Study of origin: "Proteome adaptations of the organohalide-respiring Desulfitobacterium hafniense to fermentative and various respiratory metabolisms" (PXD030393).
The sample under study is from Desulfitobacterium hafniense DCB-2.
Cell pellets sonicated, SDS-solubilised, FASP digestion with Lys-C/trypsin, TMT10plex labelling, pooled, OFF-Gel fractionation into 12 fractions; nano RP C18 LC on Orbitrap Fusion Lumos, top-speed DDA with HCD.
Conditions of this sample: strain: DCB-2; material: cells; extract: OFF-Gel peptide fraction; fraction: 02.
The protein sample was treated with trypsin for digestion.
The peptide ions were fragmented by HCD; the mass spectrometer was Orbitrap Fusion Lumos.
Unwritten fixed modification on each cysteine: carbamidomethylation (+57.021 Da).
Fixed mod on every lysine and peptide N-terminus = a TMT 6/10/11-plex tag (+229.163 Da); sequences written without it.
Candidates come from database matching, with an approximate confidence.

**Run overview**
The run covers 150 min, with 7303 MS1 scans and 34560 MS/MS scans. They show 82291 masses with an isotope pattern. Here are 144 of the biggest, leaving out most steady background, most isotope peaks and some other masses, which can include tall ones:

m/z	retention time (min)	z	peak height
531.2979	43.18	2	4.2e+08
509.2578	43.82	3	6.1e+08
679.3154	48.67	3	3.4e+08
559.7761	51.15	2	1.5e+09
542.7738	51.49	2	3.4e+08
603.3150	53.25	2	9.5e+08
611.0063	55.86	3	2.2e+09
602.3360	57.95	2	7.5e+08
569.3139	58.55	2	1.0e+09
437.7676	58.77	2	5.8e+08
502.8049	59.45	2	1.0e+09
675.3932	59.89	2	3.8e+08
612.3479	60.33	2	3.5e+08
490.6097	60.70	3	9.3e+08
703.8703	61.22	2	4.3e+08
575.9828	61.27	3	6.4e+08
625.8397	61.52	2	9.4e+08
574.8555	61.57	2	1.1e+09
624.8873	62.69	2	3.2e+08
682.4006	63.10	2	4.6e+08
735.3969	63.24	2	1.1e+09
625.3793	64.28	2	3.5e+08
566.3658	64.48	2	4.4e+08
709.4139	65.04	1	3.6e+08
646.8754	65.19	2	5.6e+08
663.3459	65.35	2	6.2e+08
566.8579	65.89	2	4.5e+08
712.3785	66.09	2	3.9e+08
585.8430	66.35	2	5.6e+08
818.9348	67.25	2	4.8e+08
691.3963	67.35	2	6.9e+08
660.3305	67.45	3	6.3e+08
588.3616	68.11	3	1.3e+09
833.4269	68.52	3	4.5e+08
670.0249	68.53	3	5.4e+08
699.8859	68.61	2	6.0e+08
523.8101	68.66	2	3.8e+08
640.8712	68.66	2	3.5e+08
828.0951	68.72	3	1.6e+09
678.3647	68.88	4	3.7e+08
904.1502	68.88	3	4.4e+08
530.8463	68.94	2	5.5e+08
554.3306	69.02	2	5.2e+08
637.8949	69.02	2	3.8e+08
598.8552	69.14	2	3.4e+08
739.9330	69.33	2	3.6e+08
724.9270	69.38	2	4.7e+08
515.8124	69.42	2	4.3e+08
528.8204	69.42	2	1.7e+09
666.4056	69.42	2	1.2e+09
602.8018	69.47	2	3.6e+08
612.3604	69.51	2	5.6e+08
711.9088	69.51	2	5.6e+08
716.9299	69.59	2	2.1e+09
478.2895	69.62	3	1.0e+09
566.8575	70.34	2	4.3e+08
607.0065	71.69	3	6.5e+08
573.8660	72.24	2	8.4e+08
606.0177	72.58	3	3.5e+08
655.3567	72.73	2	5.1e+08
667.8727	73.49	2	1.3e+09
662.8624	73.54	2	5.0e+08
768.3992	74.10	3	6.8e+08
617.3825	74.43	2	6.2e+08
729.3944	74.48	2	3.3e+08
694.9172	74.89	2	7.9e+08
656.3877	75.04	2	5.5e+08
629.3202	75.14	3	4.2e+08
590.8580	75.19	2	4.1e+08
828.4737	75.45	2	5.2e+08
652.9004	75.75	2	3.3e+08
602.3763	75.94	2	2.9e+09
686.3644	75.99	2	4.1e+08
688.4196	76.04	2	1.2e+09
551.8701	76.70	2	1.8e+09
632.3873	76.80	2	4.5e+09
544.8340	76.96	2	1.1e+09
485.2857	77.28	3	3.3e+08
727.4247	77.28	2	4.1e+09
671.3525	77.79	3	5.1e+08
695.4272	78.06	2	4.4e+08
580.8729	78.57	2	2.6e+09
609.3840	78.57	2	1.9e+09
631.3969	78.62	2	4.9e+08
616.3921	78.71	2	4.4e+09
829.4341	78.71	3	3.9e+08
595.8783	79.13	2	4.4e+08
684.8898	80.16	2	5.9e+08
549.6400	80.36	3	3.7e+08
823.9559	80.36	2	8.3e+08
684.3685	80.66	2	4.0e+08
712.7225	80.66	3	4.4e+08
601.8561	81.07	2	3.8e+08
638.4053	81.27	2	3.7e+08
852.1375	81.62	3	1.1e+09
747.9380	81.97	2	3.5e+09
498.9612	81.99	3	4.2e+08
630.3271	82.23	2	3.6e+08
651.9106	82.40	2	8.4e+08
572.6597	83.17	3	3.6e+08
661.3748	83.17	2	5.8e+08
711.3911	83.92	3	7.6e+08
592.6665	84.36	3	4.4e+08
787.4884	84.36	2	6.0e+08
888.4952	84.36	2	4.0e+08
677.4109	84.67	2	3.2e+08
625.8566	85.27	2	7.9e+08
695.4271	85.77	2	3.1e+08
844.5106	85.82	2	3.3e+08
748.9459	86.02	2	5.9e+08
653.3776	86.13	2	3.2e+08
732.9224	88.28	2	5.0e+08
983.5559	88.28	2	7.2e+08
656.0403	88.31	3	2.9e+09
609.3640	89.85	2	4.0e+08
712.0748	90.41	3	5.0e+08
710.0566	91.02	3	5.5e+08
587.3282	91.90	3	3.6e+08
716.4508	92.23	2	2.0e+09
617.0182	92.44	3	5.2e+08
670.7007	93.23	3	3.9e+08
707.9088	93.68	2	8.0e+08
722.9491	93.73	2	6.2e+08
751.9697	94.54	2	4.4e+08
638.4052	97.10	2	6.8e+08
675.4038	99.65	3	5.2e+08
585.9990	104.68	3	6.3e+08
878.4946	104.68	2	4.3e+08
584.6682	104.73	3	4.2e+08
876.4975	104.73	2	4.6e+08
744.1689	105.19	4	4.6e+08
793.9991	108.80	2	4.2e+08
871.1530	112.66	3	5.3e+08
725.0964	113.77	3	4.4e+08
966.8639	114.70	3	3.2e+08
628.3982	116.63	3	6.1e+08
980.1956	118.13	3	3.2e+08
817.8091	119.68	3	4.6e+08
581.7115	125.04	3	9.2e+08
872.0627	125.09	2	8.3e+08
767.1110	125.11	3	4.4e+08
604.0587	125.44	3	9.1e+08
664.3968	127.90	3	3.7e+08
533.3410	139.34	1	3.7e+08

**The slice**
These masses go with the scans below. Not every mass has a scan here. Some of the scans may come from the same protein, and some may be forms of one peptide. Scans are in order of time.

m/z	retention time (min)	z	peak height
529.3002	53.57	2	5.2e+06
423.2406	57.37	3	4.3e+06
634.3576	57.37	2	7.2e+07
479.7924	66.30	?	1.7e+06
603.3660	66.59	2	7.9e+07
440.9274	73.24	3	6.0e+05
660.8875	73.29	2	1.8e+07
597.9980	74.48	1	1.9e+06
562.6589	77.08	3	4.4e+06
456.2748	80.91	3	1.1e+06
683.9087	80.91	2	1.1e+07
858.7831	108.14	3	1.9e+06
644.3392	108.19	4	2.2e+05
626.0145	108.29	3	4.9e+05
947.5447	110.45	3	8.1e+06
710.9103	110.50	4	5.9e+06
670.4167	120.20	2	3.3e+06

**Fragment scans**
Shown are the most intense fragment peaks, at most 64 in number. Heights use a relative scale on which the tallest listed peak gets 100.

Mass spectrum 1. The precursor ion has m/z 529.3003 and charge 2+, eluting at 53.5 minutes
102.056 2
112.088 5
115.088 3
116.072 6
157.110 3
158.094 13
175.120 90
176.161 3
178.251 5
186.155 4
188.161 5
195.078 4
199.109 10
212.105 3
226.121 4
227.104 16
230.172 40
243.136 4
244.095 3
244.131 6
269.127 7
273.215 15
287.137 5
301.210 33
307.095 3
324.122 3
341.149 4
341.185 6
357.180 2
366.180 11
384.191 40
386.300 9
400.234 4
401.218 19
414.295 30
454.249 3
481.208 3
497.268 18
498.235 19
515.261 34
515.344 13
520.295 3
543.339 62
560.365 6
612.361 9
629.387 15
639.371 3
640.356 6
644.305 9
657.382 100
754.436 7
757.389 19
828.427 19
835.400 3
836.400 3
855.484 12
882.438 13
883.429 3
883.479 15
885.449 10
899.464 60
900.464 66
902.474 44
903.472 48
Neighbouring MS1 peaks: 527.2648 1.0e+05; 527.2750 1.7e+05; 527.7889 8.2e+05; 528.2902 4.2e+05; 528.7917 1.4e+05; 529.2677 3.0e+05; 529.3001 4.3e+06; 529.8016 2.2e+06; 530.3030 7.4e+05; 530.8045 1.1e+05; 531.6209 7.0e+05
Peaks accounted for: 175.120 = y1, 401.218 = y3, 515.261 = y4, 644.305 = y5, 757.389 = y6, 301.210 = b1, 414.295 = b2, 543.339 = b3, 657.382 = b4, 754.436 = b5, 883.479 = b6, 157.110 = y1-H2O, 158.094 = y1-NH3, 287.137 = y2-NH3, 384.191 = y3-NH3, 498.235 = y4-NH3, 639.371 = b4-H2O, 640.356 = b4-NH3, 273.215 = a1, 386.300 = a2, 515.344 = a3, 629.387 = a4, 855.484 = a6, 520.295 = precursor-H2O(2+), 199.109 = PE-CO internal, 212.105 = NP internal, 227.104 = PE internal, 243.136 = LE internal, 244.095 = EN internal, 341.149 = ENP internal, 357.180 = LEN internal, 102.056 = imm E, 112.088 = imm R-NH3, 230.172 = cleaved tag
Best hit: ALENPER (99%)

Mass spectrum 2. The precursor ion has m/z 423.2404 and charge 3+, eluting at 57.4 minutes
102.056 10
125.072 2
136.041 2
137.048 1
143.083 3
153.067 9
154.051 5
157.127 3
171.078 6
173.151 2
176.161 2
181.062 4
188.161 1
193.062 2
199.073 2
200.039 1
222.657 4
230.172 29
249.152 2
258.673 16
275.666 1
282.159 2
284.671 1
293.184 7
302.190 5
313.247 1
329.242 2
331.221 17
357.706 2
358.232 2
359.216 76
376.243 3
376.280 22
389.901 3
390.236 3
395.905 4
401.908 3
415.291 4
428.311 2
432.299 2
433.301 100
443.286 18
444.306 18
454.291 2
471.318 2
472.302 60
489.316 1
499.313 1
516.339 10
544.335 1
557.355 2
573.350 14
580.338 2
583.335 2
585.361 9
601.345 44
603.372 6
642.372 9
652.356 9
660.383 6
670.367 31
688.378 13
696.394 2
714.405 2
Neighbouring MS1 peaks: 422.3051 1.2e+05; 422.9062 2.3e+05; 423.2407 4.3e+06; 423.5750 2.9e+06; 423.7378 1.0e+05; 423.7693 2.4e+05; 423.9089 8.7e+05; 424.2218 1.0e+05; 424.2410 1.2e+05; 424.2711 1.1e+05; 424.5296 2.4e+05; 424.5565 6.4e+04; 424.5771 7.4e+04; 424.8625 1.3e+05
Peaks accounted for: 376.280 = y1, 433.301 = y2, 580.338 = y3, 359.216 = b1, 472.302 = b2, 601.345 = b3, 688.378 = b4, 415.291 = y2-H2O, 516.339 = y3-CH4SO, 282.159 = y3-NH3(2+), 603.372 = y4-CH4SO, 454.291 = b2-H2O, 583.335 = b3-H2O, 670.367 = b4-H2O, 331.221 = a1, 444.306 = a2, 573.350 = a3, 660.383 = a4, 401.908 = precursor-CH4SO(3+), 102.056 = imm E, 230.172 = cleaved tag
Best hit: EIESM(+15.99)GK (99%)

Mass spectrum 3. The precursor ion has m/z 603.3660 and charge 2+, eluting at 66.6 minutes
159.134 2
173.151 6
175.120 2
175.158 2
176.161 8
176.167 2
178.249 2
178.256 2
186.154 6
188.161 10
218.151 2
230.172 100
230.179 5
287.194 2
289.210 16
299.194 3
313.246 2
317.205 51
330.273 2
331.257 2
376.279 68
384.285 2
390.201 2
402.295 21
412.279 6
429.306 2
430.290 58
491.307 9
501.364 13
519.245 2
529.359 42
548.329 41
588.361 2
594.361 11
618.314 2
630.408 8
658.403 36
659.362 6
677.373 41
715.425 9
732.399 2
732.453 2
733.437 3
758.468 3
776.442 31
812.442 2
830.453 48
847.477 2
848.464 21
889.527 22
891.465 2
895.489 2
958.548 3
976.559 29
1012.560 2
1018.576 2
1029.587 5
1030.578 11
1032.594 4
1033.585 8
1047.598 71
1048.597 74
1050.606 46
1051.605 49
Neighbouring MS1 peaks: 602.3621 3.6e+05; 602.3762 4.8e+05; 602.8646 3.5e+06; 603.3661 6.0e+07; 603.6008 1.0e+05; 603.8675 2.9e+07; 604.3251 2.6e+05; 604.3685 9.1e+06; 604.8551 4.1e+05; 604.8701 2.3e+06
Peaks accounted for: 376.279 = y1, 491.307 = y2, 548.329 = y3, 677.373 = y4, 776.442 = y5, 889.527 = y6, 317.205 = b1, 430.290 = b2, 529.359 = b3, 658.403 = b4, 715.425 = b5, 830.453 = b6, 659.362 = y4-H2O, 412.279 = b2-H2O, 812.442 = b6-H2O, 289.210 = a1, 402.295 = a2, 501.364 = a3, 630.408 = a4, 594.361 = precursor-H2O(2+), 230.172 = cleaved tag
Best hit: SLVEGDK (70%); alternatively SIVEGDK (30%)

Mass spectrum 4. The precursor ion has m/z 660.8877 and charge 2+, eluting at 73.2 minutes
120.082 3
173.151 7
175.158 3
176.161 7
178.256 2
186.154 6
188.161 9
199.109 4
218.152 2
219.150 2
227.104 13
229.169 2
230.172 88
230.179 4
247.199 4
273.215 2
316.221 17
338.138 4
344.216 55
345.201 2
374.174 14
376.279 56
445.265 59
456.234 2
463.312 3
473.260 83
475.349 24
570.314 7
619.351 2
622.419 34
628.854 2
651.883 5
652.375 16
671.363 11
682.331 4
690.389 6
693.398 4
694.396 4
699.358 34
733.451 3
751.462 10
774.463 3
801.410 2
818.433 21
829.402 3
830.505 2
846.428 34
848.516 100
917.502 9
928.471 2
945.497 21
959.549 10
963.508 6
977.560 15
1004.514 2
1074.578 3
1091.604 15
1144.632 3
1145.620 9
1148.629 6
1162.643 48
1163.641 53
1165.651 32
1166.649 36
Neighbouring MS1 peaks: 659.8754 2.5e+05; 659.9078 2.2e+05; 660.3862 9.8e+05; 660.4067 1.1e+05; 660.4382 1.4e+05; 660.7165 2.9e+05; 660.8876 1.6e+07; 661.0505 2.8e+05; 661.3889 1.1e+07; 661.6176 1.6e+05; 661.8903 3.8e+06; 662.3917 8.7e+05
Peaks accounted for: 376.279 = y1, 475.349 = y2, 622.419 = y3, 751.462 = y4, 848.516 = y5, 977.560 = y6, 344.216 = b1, 473.260 = b2, 570.314 = b3, 699.358 = b4, 846.428 = b5, 945.497 = b6, 733.451 = y4-H2O, 830.505 = y5-H2O, 959.549 = y6-H2O, 456.234 = b2-NH3, 682.331 = b4-NH3, 829.402 = b5-NH3, 928.471 = b6-NH3, 316.221 = a1, 445.265 = a2, 671.363 = a4, 818.433 = a5, 917.502 = a6, 651.883 = precursor-H2O(2+), 652.375 = precursor-NH3(2+), 199.109 = EP-CO internal, 227.104 = EP internal, 374.174 = PEF internal, 120.082 = imm F, 230.172 = cleaved tag
Best hit: NEPEFVK (99%)

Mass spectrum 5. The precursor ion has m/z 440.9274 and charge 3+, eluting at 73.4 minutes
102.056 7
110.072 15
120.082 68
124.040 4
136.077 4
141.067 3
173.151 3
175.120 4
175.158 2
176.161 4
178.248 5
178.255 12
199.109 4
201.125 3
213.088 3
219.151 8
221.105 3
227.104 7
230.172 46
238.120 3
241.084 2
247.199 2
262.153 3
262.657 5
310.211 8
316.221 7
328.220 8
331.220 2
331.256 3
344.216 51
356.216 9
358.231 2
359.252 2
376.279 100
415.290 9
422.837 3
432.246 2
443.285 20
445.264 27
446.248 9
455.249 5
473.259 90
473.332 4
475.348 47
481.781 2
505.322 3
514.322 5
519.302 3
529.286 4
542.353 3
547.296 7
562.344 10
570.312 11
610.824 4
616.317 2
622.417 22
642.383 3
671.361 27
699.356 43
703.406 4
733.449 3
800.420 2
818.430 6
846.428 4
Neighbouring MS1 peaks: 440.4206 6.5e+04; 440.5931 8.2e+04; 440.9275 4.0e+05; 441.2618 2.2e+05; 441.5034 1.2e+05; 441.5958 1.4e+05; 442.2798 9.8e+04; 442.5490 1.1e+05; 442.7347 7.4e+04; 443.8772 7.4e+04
The same neutral mass as scan 4, in a different charge state and at about the same time. The peaks in common include that scan's b1, b2, b3, b4, b5, y1, y2 and y3.
Peaks accounted for: 376.279 = y1, 475.348 = y2, 622.417 = y3, 344.216 = b1, 473.259 = b2, 570.312 = b3, 699.356 = b4, 846.428 = b5, 359.252 = y1-NH3, 733.449 = y4-H2O, 455.249 = b2-H2O, 316.221 = a1, 445.264 = a2, 671.361 = a4, 818.430 = a5, 199.109 = EP-CO internal, 227.104 = EP internal, 102.056 = imm E, 120.082 = imm F, 230.172 = cleaved tag
Best hit: NEPEFVK (98%)

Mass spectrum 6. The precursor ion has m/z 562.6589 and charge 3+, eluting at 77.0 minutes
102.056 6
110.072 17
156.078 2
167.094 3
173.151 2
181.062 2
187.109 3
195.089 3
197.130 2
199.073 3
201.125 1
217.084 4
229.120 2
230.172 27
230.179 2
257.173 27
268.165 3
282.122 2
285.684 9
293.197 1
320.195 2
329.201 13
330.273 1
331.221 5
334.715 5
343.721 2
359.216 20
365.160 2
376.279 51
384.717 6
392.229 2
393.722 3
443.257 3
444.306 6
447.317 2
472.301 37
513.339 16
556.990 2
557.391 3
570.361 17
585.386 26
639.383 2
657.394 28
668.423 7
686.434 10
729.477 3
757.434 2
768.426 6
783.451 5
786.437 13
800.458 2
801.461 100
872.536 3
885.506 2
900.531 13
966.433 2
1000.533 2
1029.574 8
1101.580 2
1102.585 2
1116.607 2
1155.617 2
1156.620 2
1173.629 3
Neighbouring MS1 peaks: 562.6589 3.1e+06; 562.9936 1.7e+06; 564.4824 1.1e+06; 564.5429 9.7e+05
Peaks accounted for: 376.279 = y1, 513.339 = y2, 257.173 = y2(2+), 570.361 = y3, 285.684 = y3(2+), 657.394 = y4, 329.201 = y4(2+), 786.437 = y5, 393.722 = y5(2+), 885.506 = y6, 443.257 = y6(2+), 1000.533 = y7, 1101.580 = y8, 359.216 = b1, 472.301 = b2, 585.386 = b3, 686.434 = b4, 801.461 = b5, 900.531 = b6, 1029.574 = b7, 1116.607 = b8, 1173.629 = b9, 639.383 = y4-H2O, 320.195 = y4-H2O(2+), 768.426 = y5-H2O, 384.717 = y5-H2O(2+), 668.423 = b4-H2O, 783.451 = b5-H2O, 1155.617 = b9-H2O, 331.221 = a1, 444.306 = a2, 557.391 = a3, 872.536 = a6, 167.094 = GH-CO internal, 195.089 = GH internal, 199.073 = TD-H2O internal, 201.125 = VE-CO internal, 217.084 = TD internal, 229.120 = VE internal, 282.122 = SGH internal, 102.056 = imm E, 110.072 = imm H, 230.172 = cleaved tag, 1102.585 = y8 iso1, 1156.620 = b9-H2O iso1
Best hit: EILTDVESGHK (99%)

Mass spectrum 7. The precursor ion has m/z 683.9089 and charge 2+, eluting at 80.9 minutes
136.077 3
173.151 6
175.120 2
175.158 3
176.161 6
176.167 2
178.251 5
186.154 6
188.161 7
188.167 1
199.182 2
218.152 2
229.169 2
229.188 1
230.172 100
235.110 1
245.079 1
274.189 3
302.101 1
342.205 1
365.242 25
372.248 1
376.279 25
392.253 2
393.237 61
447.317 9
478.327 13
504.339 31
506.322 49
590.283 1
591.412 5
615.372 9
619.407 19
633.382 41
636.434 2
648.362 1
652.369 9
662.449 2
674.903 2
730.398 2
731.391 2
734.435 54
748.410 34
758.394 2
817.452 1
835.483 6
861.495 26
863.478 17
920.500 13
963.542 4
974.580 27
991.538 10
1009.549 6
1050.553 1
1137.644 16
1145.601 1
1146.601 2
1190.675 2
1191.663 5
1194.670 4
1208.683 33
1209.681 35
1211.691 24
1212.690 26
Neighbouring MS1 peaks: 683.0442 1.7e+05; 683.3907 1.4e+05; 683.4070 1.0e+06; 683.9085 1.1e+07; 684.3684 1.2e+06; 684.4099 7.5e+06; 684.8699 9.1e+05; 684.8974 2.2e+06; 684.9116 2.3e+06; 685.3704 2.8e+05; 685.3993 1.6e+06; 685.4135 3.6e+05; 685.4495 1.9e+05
Peaks accounted for: 376.279 = y1, 447.317 = y2, 504.339 = y3, 633.382 = y4, 748.410 = y5, 861.495 = y6, 974.580 = y7, 393.237 = b1, 506.322 = b2, 619.407 = b3, 734.435 = b4, 863.478 = b5, 920.500 = b6, 991.538 = b7, 615.372 = y4-H2O, 730.398 = y5-H2O, 365.242 = a1, 478.327 = a2, 591.412 = a3, 835.483 = a5, 963.542 = a7, 674.903 = precursor-H2O(2+), 245.079 = DE internal, 302.101 = DEG internal, 342.205 = LID internal, 136.077 = imm Y, 230.172 = cleaved tag
Best hit: YLIDEGAK (99%)

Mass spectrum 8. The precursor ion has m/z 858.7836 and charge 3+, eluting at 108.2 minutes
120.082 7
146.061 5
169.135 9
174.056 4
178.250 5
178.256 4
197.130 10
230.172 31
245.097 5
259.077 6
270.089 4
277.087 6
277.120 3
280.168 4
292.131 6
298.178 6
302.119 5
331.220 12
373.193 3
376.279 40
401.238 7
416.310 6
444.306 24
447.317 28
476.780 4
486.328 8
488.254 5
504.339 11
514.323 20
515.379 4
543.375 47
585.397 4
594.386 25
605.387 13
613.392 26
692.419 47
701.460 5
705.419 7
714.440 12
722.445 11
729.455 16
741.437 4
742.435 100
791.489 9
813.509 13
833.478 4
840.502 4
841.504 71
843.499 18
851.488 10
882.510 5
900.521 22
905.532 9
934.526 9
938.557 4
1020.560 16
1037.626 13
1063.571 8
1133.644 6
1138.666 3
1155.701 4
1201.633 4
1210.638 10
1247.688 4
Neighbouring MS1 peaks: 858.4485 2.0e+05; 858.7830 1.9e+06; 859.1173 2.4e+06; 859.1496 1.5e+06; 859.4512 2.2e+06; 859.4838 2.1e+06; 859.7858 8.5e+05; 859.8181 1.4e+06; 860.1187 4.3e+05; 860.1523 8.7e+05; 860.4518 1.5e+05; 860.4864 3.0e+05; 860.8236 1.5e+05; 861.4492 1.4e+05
Peaks accounted for: 376.279 = y1, 447.317 = y2, 594.386 = y3, 722.445 = y4, 851.488 = y5, 331.220 = b1, 444.306 = b2, 543.375 = b3, 729.455 = b4, 843.499 = b5, 900.521 = b6, 1201.633 = b9, 705.419 = y4-NH3, 833.478 = y5-H2O, 934.526 = y6-CH4SO, 1063.571 = y7-CH4SO, 1210.638 = y8-CH4SO, 882.510 = b6-H2O, 416.310 = a2, 515.379 = a3, 701.460 = a4, 302.119 = GPM(+15.99) internal, 120.082 = imm F, 230.172 = cleaved tag
Best hit: TIVWNGPM(+15.99)GVFEM(+15.99)EQFAK (99%)

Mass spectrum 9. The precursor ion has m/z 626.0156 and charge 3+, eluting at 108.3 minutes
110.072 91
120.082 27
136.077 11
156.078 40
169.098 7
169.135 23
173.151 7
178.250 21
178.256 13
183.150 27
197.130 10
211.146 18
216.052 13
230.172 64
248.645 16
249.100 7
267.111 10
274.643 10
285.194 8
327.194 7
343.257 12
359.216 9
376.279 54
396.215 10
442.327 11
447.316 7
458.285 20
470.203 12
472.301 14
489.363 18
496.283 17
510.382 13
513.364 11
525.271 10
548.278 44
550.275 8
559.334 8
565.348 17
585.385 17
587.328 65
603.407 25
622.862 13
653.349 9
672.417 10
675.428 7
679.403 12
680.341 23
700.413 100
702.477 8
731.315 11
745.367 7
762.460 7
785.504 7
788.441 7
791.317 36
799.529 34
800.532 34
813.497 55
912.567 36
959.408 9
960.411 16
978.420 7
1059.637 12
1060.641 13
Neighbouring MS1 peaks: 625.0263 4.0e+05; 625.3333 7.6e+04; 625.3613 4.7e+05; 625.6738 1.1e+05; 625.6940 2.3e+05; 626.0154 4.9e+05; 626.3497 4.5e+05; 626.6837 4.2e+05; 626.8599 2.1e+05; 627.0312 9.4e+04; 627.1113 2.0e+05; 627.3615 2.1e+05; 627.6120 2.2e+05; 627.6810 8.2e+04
Peaks accounted for: 156.078 = y1, 470.203 = y4, 680.341 = y6, 343.257 = b1, 458.285 = b2, 587.328 = b3, 700.413 = b4, 813.497 = b5, 912.567 = b6, 1059.637 = b7, 267.111 = y2-H2O, 559.334 = a3, 672.417 = a4, 785.504 = a5, 525.271 = PLGQE internal, 110.072 = imm H, 120.082 = imm F, 230.172 = cleaved tag, 1060.641 = b7 iso1
Best hit: LDEIIVFHPLGQEH (99%)

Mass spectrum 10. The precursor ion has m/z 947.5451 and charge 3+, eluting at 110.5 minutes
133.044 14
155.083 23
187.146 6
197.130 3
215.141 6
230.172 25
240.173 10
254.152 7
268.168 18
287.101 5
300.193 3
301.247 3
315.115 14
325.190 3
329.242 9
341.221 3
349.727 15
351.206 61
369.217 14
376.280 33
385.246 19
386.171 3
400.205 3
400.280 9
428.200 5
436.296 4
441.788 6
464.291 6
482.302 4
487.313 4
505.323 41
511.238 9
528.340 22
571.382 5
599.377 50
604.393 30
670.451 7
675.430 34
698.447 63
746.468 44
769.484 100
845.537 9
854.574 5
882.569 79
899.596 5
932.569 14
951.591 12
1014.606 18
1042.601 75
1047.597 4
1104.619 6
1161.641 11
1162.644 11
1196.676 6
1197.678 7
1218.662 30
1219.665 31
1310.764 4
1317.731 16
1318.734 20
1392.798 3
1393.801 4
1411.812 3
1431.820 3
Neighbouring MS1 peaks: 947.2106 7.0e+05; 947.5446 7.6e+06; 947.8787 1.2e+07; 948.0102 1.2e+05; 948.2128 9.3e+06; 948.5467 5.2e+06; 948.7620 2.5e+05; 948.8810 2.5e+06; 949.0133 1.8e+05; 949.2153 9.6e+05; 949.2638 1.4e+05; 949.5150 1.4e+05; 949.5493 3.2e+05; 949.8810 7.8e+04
Peaks accounted for: 376.280 = y1, 505.323 = y2, 604.393 = y3, 675.430 = y4, 746.468 = y5, 845.537 = y6, 932.569 = y7, 1047.597 = y8, 1104.619 = y9, 1161.641 = y10, 1218.662 = y11, 1317.731 = y12, 329.242 = b1, 400.280 = b2, 528.340 = b3, 599.377 = b4, 698.447 = b5, 769.484 = b6, 882.569 = b7, 1042.601 = b8, 1196.676 = b10, 487.313 = y2-H2O, 1392.798 = b12-H2O, 301.247 = a1, 571.382 = a4, 670.451 = a5, 854.574 = a7, 1014.606 = a8, 155.083 = PG internal, 187.146 = LT-CO internal, 197.130 = LT-H2O internal, 215.141 = LT internal, 268.168 = PGL internal, 287.101 = GGGD internal, 315.115 = CPG internal, 341.221 = VAAV internal, 369.217 = PGLT internal, 385.246 = GLTI internal, 428.200 = LCPG internal, 482.302 = PGLTI internal, 133.044 = imm C(cam), 230.172 = cleaved tag, 1162.644 = y10 iso1, 1197.678 = b10 iso1, 1219.665 = y11 iso1, 1318.734 = y12 iso1, 1393.801 = b12-H2O iso1
Best hit: VAQAVALCPGLTIVGGGDSVAAVEK (99%)

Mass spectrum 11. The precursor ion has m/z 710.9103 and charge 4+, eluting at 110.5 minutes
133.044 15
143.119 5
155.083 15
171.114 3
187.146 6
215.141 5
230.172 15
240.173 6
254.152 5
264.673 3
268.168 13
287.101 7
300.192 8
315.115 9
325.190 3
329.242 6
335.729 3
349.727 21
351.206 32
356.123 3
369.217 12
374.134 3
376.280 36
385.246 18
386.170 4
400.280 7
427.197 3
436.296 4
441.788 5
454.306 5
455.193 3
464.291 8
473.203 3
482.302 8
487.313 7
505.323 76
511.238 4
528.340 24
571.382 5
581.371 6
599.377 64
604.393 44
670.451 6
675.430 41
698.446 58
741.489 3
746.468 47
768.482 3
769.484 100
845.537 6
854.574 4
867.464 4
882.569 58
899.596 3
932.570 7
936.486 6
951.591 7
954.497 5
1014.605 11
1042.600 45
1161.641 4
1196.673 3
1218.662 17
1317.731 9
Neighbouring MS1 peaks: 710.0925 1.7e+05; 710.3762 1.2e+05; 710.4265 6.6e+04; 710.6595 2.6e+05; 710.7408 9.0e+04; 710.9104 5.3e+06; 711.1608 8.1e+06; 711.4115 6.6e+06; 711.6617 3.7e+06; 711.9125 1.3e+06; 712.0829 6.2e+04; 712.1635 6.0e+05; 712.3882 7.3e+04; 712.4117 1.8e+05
The same neutral mass as scan 10, at another charge and at about the same time. The peaks in common include scan 10's y3, y4, y5, y6, y7, y10, y11 and y12.
Peaks accounted for: 376.280 = y1, 505.323 = y2, 604.393 = y3, 675.430 = y4, 746.468 = y5, 845.537 = y6, 932.570 = y7, 1161.641 = y10, 1218.662 = y11, 1317.731 = y12, 329.242 = b1, 400.280 = b2, 528.340 = b3, 599.377 = b4, 698.446 = b5, 769.484 = b6, 882.569 = b7, 1042.600 = b8, 1196.673 = b10, 487.313 = y2-H2O, 581.371 = b4-H2O, 571.382 = a4, 670.451 = a5, 741.489 = a6, 854.574 = a7, 1014.605 = a8, 143.119 = AV-CO internal, 155.083 = PG internal, 171.114 = AV internal, 187.146 = LT-CO internal, 215.141 = LT internal, 268.168 = PGL internal, 287.101 = GGGD internal, 315.115 = CPG internal, 369.217 = PGLT internal, 385.246 = GLTI internal, 482.302 = PGLTI internal, 133.044 = imm C(cam), 230.172 = cleaved tag
Best hit: VAQAVALCPGLTIVGGGDSVAAVEK (99%)

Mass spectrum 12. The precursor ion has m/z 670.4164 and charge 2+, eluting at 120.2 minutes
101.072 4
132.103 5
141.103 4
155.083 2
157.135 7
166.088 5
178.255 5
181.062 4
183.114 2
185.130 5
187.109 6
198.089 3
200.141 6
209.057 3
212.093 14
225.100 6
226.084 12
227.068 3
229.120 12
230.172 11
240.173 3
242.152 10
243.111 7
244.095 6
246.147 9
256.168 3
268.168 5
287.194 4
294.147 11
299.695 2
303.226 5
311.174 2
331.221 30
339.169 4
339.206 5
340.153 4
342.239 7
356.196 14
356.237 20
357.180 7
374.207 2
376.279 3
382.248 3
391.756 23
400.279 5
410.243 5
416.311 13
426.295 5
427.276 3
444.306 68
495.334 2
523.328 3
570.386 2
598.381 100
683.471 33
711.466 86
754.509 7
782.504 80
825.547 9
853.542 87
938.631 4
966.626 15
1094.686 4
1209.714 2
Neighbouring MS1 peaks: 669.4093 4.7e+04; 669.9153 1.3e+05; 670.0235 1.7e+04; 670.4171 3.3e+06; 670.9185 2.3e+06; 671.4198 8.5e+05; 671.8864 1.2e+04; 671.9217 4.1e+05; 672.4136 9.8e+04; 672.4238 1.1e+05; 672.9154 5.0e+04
Peaks accounted for: 132.103 = y1, 246.147 = y2, 374.207 = y3, 331.221 = b1, 444.306 = b2, 598.381 = b4, 711.466 = b5, 782.504 = b6, 853.542 = b7, 966.626 = b8, 1094.686 = b9, 229.120 = y2-NH3, 356.196 = y3-H2O, 357.180 = y3-NH3, 426.295 = b2-H2O, 303.226 = a1, 416.311 = a2, 570.386 = a4, 683.471 = a5, 754.509 = a6, 825.547 = a7, 938.631 = a8, 155.083 = PG internal, 157.135 = IA-CO internal, 185.130 = IA internal, 242.152 = LQ internal, 243.111 = QN internal, 256.168 = IAA internal, 268.168 = LPG internal, 339.206 = PGIA internal, 410.243 = PGIAA internal, 523.328 = PGIAAL internal, 101.072 = imm Q, 230.172 = cleaved tag
Best hit: TLPGIAALQNI (99%)

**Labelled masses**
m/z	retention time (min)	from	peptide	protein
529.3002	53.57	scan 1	ALENPER	pgk
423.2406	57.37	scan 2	EIESM(+15.99)GK	pgk
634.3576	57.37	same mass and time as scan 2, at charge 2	EIESM(+15.99)GK	pgk
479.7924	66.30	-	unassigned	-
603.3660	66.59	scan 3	SLVEGDK (I or L uncertain)	pgk
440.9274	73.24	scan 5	NEPEFVK	pgk
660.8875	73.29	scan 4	NEPEFVK	pgk
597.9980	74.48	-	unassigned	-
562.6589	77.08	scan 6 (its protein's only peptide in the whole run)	EILTDVESGHK	Prokaryotic membrane lipoprotein lipid attachment site profile (B8FU19) (rests on one peptide)
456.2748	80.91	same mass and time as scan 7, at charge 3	YLIDEGAK	pgk
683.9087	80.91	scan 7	YLIDEGAK	pgk
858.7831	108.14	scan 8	TIVWNGPM(+15.99)GVFEM(+15.99)EQFAK	pgk
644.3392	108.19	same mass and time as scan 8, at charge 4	TIVWNGPM(+15.99)GVFEM(+15.99)EQFAK	pgk
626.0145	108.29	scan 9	LDEIIVFHPLGQEH	clpB
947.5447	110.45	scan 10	VAQAVALCPGLTIVGGGDSVAAVEK	pgk
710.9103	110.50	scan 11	VAQAVALCPGLTIVGGGDSVAAVEK	pgk
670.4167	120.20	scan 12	TLPGIAALQNI	pgk

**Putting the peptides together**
- Scans 1, 2, 3, 4, 5, 7, 8, 10, 11 and 12: 8 peptides of Phosphoglycerate kinase (pgk, B8FXW2). These scans cover residues 48-55, 128-134, 176-189, 238-244, 314-331, 336-360 and 385-395 of its 395 residues.